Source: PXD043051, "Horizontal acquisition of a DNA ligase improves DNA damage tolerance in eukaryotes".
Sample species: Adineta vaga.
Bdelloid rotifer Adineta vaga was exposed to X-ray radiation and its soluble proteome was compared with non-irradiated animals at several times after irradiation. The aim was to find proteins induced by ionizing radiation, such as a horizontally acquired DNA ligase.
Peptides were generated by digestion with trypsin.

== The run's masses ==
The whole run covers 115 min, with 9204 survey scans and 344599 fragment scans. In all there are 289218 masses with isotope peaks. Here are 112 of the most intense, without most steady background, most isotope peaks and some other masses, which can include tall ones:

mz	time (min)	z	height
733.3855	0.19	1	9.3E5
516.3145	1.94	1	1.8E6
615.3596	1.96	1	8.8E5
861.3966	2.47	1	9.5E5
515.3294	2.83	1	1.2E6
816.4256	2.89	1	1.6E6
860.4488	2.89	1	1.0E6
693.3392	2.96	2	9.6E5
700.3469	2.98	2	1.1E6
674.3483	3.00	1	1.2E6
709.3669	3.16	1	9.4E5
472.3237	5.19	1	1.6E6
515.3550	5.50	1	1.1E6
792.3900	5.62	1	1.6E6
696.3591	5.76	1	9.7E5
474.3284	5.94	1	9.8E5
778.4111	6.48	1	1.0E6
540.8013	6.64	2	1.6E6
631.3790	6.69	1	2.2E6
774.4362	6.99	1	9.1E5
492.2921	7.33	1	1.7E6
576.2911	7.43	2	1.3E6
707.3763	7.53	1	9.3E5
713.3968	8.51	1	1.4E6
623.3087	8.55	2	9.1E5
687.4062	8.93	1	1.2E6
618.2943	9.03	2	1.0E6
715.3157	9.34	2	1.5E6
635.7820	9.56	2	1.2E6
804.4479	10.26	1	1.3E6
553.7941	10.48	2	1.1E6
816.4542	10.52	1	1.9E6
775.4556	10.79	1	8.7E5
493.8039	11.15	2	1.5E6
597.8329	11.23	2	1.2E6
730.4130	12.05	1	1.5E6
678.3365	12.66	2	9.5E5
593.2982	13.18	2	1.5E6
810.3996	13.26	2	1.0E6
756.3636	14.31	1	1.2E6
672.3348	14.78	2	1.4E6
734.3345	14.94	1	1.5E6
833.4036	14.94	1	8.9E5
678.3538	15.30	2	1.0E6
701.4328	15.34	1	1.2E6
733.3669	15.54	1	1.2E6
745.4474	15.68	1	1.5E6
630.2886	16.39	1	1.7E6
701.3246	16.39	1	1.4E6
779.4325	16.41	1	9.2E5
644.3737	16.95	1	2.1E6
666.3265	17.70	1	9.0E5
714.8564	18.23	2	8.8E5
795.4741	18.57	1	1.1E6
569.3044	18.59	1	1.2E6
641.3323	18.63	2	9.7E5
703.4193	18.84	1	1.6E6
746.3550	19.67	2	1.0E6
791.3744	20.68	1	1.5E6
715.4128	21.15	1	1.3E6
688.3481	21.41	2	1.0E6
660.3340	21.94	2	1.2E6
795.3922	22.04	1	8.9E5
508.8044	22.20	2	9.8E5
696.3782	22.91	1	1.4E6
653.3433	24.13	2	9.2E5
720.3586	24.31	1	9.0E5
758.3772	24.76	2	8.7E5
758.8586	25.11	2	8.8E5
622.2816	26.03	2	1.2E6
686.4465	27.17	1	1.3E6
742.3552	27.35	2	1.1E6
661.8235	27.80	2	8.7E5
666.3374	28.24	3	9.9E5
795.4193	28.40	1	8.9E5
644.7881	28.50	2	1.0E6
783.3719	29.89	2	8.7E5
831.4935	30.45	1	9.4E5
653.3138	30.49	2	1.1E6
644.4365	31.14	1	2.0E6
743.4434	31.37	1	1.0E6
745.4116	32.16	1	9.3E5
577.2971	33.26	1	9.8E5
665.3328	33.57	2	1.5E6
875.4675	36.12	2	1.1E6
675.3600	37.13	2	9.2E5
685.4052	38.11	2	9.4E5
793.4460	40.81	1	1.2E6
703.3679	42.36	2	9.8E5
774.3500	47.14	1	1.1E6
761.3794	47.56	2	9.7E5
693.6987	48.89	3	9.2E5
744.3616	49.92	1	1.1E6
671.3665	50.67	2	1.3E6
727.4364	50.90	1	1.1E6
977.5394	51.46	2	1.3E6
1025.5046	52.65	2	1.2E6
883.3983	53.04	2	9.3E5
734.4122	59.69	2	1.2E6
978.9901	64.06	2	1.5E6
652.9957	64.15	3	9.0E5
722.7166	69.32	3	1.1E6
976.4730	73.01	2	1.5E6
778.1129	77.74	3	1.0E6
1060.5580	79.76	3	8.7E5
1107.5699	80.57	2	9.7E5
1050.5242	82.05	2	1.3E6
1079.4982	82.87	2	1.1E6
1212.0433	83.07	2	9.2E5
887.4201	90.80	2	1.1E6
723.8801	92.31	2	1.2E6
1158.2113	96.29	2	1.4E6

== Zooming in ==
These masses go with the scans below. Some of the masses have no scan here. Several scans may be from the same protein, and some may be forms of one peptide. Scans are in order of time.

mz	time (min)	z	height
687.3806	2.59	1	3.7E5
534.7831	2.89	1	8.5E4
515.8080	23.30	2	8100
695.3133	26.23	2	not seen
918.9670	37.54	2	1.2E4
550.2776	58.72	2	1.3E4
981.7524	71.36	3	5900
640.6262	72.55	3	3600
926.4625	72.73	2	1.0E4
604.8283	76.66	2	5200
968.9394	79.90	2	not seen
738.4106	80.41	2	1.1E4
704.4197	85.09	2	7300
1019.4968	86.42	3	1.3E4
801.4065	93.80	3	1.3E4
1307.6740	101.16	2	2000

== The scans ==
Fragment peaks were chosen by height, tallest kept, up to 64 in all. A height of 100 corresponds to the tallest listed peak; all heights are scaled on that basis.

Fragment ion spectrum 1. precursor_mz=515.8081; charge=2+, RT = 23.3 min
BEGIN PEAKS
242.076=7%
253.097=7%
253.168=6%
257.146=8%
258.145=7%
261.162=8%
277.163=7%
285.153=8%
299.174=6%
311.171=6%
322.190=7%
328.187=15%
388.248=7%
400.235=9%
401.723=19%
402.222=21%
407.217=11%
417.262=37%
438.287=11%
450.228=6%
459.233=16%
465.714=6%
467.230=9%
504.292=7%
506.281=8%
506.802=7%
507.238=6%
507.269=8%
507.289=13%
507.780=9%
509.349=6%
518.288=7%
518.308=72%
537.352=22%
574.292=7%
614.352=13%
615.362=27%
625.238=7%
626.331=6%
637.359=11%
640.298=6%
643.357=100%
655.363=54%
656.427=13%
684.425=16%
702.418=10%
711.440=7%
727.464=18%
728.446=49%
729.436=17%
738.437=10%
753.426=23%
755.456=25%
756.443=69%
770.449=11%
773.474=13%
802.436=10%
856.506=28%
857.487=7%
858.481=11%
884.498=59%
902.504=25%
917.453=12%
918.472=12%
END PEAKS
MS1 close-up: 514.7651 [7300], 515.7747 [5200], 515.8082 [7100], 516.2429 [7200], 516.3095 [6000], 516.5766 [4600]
Sequence: FLRPELQK
ID confidence: favoured, 80%
Other candidates: other (outside chance, 20%)
Protein: BTB domain-containing protein (XAT740_LOCUS3535, A0A813TC21, Adineta ricciae), if the peptide is right
Annotated peaks:
y5 614.352
y6 770.449
b2 261.162
b3 417.262
b5 643.357
b6 756.443
b7 884.498
y2-NH3 258.145
y6-NH3 753.426
b3-NH3 400.235
b5-NH3 626.331
b6-H2O 738.437
a5 615.362
a6 728.446
a7 856.506
precursor-H2O++ 506.802
precursor-NH3++ 507.289

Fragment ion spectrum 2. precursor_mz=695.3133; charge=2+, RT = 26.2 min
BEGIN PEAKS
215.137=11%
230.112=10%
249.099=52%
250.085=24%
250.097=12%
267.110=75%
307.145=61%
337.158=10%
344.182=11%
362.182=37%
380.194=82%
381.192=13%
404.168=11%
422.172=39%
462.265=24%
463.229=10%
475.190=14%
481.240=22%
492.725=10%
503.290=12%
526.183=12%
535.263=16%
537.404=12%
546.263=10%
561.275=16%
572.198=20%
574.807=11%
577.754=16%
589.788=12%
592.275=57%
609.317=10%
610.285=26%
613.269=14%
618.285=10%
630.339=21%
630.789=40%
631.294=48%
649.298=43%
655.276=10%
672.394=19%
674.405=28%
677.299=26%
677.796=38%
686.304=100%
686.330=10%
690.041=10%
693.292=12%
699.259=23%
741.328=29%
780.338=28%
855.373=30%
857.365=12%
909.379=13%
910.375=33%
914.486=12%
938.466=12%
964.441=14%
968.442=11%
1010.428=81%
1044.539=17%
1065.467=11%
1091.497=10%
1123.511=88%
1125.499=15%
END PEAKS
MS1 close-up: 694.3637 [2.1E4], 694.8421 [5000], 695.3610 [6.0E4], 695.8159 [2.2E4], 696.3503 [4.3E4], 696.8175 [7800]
Sequence: EHLTEMNIDC(+57.02)K
ID confidence: secure, 99%
Protein: Glucose-methanol-choline oxidoreductase N-terminal domain-containing protein (EDS130_LOCUS34014, A0A815IDC1, Adineta ricciae)
Annotated peaks:
y2 307.145
y3 422.172
y4 535.263
y5 649.298
y6 780.338
y7 909.379
y8 1010.428
y9 1123.511
y10++ 630.789
b2 267.110
b3 380.194
b4 481.240
b5 610.285
b6 741.328
b7 855.373
b8 968.442
y3-H2O 404.168
y5-H2O 631.294
b2-H2O 249.099
b3-H2O 362.182
b4-H2O 463.229
b5-H2O 592.275
b9-H2O 1065.467
precursor-H2O++ 686.304
int. LT 215.137
int. LTE 344.182

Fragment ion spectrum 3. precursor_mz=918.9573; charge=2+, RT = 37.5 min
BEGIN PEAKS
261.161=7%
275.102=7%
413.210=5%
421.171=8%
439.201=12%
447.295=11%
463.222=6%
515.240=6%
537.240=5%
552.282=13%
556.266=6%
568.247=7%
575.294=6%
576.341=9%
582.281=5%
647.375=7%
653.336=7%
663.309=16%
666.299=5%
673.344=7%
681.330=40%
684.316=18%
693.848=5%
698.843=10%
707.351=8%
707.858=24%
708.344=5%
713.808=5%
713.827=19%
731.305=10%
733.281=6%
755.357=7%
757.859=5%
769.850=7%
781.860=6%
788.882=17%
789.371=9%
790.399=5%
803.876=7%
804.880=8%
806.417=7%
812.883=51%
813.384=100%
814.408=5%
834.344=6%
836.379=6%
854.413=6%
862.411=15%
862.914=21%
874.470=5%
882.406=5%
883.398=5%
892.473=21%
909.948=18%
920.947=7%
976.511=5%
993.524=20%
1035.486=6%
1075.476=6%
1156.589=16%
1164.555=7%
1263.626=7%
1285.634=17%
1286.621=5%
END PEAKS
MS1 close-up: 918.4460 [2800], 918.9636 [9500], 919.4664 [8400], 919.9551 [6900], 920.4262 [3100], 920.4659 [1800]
Sequence: IFYQEYTSSAAEATKK
ID confidence: secure, 99%
Protein: a variant or close relative of BTB domain-containing protein (XAT740_LOCUS3535, A0A813TC21, Adineta ricciae)
Annotated peaks:
y4 447.295
y5 576.341
y6 647.375
y9 892.473
y10 993.524
y11 1156.589
y12 1285.634
y13++ 707.351
y14++ 788.882
y15++ 862.411
b2 261.161
b4 552.282
b5 681.330
y9-H2O 874.470
y13-NH3++ 698.843
a5 653.336
precursor-H2O++ 909.948
int. YQE 421.171
int. FYQ 439.201
y15++ isotope 862.914

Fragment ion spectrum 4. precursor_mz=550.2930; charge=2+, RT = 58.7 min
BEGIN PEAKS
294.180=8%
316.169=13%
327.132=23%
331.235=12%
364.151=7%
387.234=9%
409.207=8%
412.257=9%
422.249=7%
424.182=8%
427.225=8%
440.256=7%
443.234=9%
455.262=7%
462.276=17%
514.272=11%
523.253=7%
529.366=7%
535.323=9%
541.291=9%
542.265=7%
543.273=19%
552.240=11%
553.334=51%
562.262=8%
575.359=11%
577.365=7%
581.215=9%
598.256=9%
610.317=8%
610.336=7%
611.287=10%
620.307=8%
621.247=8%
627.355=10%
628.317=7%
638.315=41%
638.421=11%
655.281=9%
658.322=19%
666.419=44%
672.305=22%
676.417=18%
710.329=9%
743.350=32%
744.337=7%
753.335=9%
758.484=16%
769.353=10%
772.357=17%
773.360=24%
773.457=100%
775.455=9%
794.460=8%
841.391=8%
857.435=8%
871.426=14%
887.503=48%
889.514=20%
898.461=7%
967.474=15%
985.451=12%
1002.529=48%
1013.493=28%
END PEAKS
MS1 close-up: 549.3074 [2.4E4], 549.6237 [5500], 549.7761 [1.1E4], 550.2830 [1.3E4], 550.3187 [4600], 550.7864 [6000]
Sequence: PDNPTLMALK
ID confidence: secure, 99%
Protein: Mitochondrial import receptor subunit TOM70 (OKA104_LOCUS22648, A0A814YNF5, Adineta steineri)
Annotated peaks:
y3 331.235
y4 462.276
y5 575.359
y7 773.457
y7++ 387.234
y8 887.503
y9 1002.529
b3 327.132
b4 424.182
b6 638.315
b7 769.353
b6-H2O 620.307
a6 610.317
precursor-H2O++ 541.291
int. LMA 316.169
int. PTLM 443.234
int. PTLMA 514.272
int. PTLMAL 627.355

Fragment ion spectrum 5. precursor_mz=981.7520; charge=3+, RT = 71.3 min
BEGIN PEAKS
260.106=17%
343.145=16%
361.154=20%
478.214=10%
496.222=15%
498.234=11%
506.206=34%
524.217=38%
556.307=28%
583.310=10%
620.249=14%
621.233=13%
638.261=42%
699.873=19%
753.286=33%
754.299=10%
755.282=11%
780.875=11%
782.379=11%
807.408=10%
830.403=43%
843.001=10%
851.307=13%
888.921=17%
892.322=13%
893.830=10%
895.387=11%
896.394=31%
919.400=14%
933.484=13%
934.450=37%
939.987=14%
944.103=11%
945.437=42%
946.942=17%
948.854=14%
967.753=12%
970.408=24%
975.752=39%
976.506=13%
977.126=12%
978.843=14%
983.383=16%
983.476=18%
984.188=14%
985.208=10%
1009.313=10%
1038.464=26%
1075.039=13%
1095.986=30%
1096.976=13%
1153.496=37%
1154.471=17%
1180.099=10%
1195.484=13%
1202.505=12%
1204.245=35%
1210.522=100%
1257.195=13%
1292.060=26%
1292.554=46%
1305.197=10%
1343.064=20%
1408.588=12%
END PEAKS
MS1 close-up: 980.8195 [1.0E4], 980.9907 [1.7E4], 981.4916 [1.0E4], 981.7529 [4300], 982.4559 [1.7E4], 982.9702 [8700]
Sequence: MGATYNDDWDDTC(+57.02)THLIC(+57.02)AFPNTPK
ID confidence: secure, 99%
Protein: Uncharacterized protein (EDS130_LOCUS36460, A0A815LQG4, Adineta ricciae)
Annotated peaks:
y5 556.307
y8 934.450
y12++ 699.873
y14++ 830.403
y16++ 945.437
y17++ 1038.464
y18++ 1095.986
y19++ 1153.496
y20++ 1210.522
y21++ 1292.060
y22+++ 895.387
b3 260.106
b4 361.154
b5 524.217
b6 638.261
b7 753.286
b15++ 892.322
b16++ 948.854
b4-H2O 343.145
b5-H2O 506.206
b6-H2O 620.249
b6-NH3 621.233
a5 496.222
precursor-H2O+++ 975.752
y21++ isotope 1292.554

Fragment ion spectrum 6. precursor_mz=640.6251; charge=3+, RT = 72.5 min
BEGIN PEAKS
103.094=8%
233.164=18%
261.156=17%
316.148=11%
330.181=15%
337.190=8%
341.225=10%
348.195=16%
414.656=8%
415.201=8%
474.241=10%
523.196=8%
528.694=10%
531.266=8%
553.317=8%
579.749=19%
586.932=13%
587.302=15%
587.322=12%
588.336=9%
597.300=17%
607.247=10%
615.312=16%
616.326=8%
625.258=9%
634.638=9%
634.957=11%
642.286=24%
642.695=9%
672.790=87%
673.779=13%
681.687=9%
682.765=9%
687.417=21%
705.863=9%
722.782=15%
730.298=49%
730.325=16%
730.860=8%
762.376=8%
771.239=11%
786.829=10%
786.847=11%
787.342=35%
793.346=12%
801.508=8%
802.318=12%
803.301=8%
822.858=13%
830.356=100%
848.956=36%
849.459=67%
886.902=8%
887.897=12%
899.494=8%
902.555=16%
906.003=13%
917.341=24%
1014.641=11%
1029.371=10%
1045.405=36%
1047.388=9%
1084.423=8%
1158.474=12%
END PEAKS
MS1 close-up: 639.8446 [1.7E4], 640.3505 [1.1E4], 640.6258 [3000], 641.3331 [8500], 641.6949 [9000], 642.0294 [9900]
Sequence: FLSLDWLQDC(+57.02)HDENK
ID confidence: secure, 99%
Protein: Uncharacterized protein (EDS130_LOCUS36460, A0A815LQG4, Adineta ricciae)
Annotated peaks:
y5 642.286
y6 802.318
y7 917.341
y8 1045.405
y8++ 523.196
y9 1158.474
y9++ 579.749
y10++ 672.790
y11++ 730.298
y12++ 786.847
y14++ 886.902
b2 261.156
b3 348.195
b6 762.376
b13++ 830.356
y5-NH3 625.258
b3-H2O 330.181
a2 233.164
precursor-NH3+++ 634.957
int. LDW 415.201

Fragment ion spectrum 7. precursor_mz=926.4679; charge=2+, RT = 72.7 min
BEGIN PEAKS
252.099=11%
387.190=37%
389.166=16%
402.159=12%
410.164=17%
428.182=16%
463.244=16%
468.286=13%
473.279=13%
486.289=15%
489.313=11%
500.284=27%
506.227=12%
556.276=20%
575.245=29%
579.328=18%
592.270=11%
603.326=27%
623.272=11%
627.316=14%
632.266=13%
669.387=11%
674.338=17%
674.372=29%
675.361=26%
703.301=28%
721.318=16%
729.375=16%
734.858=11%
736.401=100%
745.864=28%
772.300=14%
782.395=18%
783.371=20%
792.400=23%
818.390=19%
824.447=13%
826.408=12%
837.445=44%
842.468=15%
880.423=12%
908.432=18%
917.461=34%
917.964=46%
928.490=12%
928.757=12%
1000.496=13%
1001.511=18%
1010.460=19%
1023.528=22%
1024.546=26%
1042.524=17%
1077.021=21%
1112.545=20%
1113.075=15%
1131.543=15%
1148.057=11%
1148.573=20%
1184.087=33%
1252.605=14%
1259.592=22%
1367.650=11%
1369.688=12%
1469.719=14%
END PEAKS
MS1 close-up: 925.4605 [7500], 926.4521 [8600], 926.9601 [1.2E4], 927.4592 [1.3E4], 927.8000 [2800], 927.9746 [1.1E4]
Sequence: EKEITQLMSSLSDGWK
ID confidence: probable, 90%
Protein: a variant or close relative of BTB domain-containing protein (XAT740_LOCUS3535, A0A813TC21, Adineta ricciae)
Annotated peaks:
y5 592.270
y7 792.400
y9 1010.460
b3 387.190
b6 729.375
b7 842.468
b12++ 674.338
y5-NH3 575.245
b7-H2O 824.447
b9-H2O 1042.524
precursor-H2O++ 917.461
precursor-NH3++ 917.964
Probable co-eluting peptide: SEATGFGAMYYADEVLK [z=2] - b4 389.166, y6 674.372, b8 721.318, y8 1000.496, y9 1131.543, y11 1259.592

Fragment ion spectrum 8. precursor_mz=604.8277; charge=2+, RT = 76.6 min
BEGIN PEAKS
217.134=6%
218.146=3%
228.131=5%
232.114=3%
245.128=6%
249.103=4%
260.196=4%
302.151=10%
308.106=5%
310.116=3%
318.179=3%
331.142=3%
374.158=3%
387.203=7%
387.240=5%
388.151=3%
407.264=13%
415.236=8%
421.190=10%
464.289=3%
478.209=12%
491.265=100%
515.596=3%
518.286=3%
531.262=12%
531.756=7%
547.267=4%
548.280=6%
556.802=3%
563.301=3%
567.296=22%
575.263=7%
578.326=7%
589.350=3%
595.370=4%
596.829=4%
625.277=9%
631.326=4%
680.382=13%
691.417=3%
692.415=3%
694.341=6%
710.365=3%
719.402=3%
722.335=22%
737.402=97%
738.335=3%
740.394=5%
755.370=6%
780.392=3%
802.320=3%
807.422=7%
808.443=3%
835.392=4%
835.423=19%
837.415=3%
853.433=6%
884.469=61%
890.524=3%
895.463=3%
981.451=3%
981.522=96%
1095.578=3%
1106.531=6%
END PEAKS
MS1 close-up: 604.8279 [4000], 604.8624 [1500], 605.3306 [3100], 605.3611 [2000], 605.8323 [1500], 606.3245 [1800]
Sequence: LNPFGLC(+57.02)FIK
ID confidence: secure, 99%
Protein: Uncharacterized protein (EDS130_LOCUS36460, A0A815LQG4, Adineta ricciae)
Annotated peaks:
y2 260.196
y3 407.264
y4 567.296
y5 680.382
y6 737.402
y7 884.469
y8 981.522
y8++ 491.265
y9++ 548.280
b2 228.131
int. PF-CO 217.134
int. PF 245.128
int. PFG 302.151
int. C(+57.02)F 308.106
int. FGL 318.179
int. GLC(+57.02) 331.142
int. PFGL 415.236
int. LC(+57.02)F 421.190
int. FGLC(+57.02) 478.209
int. PFGLC(+57.02) 575.263
int. PFGLC(+57.02)F 722.335

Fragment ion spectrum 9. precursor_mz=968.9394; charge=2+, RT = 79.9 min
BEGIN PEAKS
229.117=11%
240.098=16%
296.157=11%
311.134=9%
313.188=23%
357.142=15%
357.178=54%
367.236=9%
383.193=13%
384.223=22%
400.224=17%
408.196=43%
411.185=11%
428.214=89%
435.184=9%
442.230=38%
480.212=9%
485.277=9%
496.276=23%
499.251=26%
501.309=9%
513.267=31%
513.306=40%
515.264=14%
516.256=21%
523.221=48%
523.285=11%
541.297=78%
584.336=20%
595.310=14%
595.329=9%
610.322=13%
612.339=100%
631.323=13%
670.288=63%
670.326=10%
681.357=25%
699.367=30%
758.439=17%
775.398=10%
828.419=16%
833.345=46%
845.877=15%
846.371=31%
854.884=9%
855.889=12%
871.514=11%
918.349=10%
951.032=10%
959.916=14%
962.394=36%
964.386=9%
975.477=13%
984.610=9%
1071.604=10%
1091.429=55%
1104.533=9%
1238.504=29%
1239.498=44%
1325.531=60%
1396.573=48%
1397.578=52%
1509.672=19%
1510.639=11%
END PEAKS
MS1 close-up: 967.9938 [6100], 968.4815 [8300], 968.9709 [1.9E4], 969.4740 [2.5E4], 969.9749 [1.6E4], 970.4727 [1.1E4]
Sequence: no peptide assigned

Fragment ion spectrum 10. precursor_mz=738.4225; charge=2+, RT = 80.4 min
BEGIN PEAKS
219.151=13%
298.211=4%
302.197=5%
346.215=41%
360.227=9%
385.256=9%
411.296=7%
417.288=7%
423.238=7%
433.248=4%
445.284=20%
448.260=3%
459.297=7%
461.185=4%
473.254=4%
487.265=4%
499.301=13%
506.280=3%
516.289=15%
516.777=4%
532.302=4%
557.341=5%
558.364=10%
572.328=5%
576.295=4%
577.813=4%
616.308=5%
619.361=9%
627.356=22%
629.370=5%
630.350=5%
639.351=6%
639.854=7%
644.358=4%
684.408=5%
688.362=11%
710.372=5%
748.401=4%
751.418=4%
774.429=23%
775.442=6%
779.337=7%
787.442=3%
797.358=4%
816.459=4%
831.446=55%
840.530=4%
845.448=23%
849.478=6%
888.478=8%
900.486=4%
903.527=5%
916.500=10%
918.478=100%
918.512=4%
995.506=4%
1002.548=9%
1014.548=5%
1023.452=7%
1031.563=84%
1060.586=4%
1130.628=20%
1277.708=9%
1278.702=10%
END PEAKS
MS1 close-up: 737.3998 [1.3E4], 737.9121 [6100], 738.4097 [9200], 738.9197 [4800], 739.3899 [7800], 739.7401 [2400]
Sequence: VVFVLSGFQNPLR
ID confidence: secure, 99%
Protein: Uncharacterized protein (EDS130_LOCUS36460, A0A815LQG4, Adineta ricciae)
Annotated peaks:
y3 385.256
y4 499.301
y5 627.356
y6 774.429
y7 831.446
y8 918.478
y9 1031.563
y9++ 516.289
y10 1130.628
y11 1277.708
y11++ 639.351
b3 346.215
b4 445.284
b5 558.364
b8 849.478
y8-H2O 900.486
y9-NH3 1014.548
y11-H2O++ 630.350
b7-H2O 684.408
a4 417.288
int. FVL 360.227
int. VFVL 459.297
y11++ isotope 639.854
y11 isotope 1278.702

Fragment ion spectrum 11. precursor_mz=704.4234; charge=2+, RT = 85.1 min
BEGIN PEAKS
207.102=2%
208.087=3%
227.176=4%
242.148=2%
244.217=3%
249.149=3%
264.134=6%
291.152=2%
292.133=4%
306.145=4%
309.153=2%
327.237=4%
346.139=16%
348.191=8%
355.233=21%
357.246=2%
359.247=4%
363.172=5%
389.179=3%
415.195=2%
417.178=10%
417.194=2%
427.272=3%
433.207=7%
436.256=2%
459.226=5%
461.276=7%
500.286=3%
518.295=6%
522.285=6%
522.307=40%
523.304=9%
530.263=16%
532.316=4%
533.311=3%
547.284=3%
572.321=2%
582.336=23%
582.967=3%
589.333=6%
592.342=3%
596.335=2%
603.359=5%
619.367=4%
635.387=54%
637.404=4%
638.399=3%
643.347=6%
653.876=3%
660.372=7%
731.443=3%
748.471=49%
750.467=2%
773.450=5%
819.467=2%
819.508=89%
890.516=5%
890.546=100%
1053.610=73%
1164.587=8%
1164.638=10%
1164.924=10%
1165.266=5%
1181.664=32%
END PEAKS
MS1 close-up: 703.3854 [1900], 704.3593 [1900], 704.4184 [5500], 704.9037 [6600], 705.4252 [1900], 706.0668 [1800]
Sequence: LLQYAALLYAIR
ID confidence: secure, 99%
Protein: Mitochondrial import receptor subunit TOM70 (OKA104_LOCUS22648, A0A814YNF5, Adineta steineri)
Annotated peaks:
y4 522.307
y5 635.387
y6 748.471
y7 819.508
y8 890.546
y9 1053.610
y10 1181.664
b2 227.176
b3 355.233
b4 518.295
b5 589.333
b6 660.372
b7 773.450
y6-NH3 731.443
y10-NH3 1164.638
b4-H2O 500.286
b6-NH3 643.347
a3 327.237
int. LQ 242.148
int. YAA 306.145
int. LYA 348.191
int. ALLY 461.276

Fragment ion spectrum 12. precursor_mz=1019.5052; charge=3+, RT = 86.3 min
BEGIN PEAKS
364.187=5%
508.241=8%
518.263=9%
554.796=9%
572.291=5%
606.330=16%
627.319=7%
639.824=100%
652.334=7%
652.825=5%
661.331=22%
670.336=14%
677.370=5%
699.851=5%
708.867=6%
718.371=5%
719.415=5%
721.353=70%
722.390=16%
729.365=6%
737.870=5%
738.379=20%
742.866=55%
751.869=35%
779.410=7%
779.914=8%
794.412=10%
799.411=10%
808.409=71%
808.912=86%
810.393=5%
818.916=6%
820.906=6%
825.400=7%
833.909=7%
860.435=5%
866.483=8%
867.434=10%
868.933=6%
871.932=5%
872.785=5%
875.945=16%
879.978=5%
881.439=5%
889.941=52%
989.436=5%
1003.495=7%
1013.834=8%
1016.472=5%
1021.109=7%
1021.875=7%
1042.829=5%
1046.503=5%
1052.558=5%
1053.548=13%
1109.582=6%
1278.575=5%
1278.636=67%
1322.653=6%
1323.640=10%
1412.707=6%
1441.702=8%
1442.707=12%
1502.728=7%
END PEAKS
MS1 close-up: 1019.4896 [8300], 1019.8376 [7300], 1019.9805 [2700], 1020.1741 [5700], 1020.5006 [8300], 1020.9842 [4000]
Sequence: FEQLIGHSPVGSSYIYPEGEFLC(+57.02)IVSK
ID confidence: probable, 90%
Protein: BTB domain-containing protein (XAT740_LOCUS3535, A0A813TC21, Adineta ricciae)
Annotated peaks:
y5 606.330
y6 719.415
y7 866.483
y9 1052.558
y11 1278.636
y11++ 639.824
y12 1441.702
y12++ 721.353
b4 518.263
b10++ 554.796
b13++ 670.336
b14 1502.728
b14++ 751.869
b15++ 808.409
b16++ 889.941
b13-NH3 1322.653
b13-H2O++ 661.331
b14-H2O++ 742.866
b15-H2O++ 799.411
b16-NH3++ 881.439
precursor-NH3+++ 1013.834
int. SYI 364.187
b15++ isotope 808.912
y12 isotope 1442.707

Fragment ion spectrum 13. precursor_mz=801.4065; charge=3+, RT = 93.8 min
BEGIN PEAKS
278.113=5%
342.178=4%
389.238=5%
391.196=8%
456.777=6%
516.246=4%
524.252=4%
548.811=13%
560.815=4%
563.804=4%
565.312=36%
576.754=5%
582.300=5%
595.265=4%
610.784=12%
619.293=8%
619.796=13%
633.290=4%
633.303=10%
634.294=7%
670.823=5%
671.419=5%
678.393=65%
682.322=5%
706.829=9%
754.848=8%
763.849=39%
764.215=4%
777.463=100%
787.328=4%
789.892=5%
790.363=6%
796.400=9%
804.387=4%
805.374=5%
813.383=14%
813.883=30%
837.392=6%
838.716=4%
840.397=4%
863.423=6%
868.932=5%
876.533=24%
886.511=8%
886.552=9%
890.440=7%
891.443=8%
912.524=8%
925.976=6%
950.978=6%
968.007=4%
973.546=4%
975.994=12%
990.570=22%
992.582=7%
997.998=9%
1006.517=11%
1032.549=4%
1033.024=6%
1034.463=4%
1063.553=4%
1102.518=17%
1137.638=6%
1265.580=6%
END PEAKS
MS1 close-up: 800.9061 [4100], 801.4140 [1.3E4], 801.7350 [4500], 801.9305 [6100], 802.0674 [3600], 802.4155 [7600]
Sequence: GGYLIDRDPDYFNVVLNYLR
ID confidence: secure, 99%
Protein: BTB domain-containing protein (XAT740_LOCUS3535, A0A813TC21, Adineta ricciae)
Annotated peaks:
y4 565.312
y5 678.393
y6 777.463
y6++ 389.238
y7 876.533
y8 990.570
y9 1137.638
y16++ 1006.517
b3 278.113
b4 391.196
b8 890.440
b10 1102.518
b11 1265.580
b11++ 633.290
b12++ 706.829
b13++ 763.849
b14++ 813.383
y8-NH3 973.546
y9-NH3++ 560.815
y16-NH3++ 997.998
b13-H2O++ 754.848
b14-H2O++ 804.387
int. YFNV 524.252
b8 isotope 891.443

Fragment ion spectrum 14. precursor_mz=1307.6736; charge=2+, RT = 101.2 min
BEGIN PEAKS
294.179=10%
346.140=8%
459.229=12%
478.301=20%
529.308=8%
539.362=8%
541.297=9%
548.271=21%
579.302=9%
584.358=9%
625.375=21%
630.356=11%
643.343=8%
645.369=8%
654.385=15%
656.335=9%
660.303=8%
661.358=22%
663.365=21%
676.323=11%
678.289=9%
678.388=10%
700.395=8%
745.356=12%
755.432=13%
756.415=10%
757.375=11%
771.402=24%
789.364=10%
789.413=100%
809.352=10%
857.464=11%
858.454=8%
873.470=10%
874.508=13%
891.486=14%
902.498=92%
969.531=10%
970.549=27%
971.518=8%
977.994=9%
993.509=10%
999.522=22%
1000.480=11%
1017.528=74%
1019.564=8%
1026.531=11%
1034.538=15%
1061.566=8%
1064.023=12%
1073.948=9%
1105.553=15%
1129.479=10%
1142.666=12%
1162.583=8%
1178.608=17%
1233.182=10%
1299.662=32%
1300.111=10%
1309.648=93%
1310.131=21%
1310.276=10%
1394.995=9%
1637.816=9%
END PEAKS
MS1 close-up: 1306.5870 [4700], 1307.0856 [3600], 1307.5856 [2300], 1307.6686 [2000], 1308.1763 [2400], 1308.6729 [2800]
Sequence: LFTEALQVDPSNETVLTMFAIFK
ID confidence: probable, 90%
Protein: Mitochondrial import receptor subunit TOM70 (OKA104_LOCUS22648, A0A814YNF5, Adineta steineri)
Annotated peaks:
y2 294.179
y4 478.301
y5 625.375
y6 756.415
y7 857.464
y8 970.549
b8 902.498
b9 1017.528
b9-H2O 999.522
a8 874.508

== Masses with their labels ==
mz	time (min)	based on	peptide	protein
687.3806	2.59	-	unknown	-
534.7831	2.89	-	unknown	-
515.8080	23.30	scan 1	FLRPELQK (uncertain)	BTB domain-containing protein (A0A813TC21), if the peptide is right
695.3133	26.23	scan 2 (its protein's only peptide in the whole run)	EHLTEMNIDC(+57.02)K	Glucose-methanol-choline oxidoreductase N-terminal domain-containing protein (A0A815IDC1) (rests on one peptide)
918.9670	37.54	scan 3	IFYQEYTSSAAEATKK	a variant or close relative of BTB domain-containing protein (A0A813TC21)
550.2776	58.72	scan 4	PDNPTLMALK	Mitochondrial import receptor subunit TOM70 (A0A814YNF5)
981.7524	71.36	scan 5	MGATYNDDWDDTC(+57.02)THLIC(+57.02)AFPNTPK	Uncharacterized protein (A0A815LQG4)
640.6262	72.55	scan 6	FLSLDWLQDC(+57.02)HDENK	Uncharacterized protein (A0A815LQG4)
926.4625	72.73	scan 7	EKEITQLMSSLSDGWK	a variant or close relative of BTB domain-containing protein (A0A813TC21)
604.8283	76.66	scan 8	LNPFGLC(+57.02)FIK	Uncharacterized protein (A0A815LQG4)
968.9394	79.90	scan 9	unknown	-
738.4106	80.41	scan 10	VVFVLSGFQNPLR	Uncharacterized protein (A0A815LQG4)
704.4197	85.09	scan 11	LLQYAALLYAIR	Mitochondrial import receptor subunit TOM70 (A0A814YNF5)
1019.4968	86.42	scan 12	FEQLIGHSPVGSSYIYPEGEFLC(+57.02)IVSK	BTB domain-containing protein (A0A813TC21)
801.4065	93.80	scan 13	GGYLIDRDPDYFNVVLNYLR	BTB domain-containing protein (A0A813TC21)
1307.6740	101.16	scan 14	LFTEALQVDPSNETVLTMFAIFK	Mitochondrial import receptor subunit TOM70 (A0A814YNF5)

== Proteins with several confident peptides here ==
- Scans 3, 7, 12 and 13: 4 peptides of BTB domain-containing protein (XAT740_LOCUS3535, A0A813TC21, Adineta ricciae) or of its close relatives. Scan 1 may belong here too.
- Scans 4, 11 and 14: 3 peptides of Mitochondrial import receptor subunit TOM70 (OKA104_LOCUS22648, A0A814YNF5, Adineta steineri). These scans cover residues 474-483, 501-523 and 549-560 of its 591 residues.
- Scans 5, 6, 8 and 10: 4 peptides of Uncharacterized protein (EDS130_LOCUS36460, A0A815LQG4, Adineta ricciae). These scans cover residues 247-256, 392-404, 414-438 and 670-684 of its 698 residues.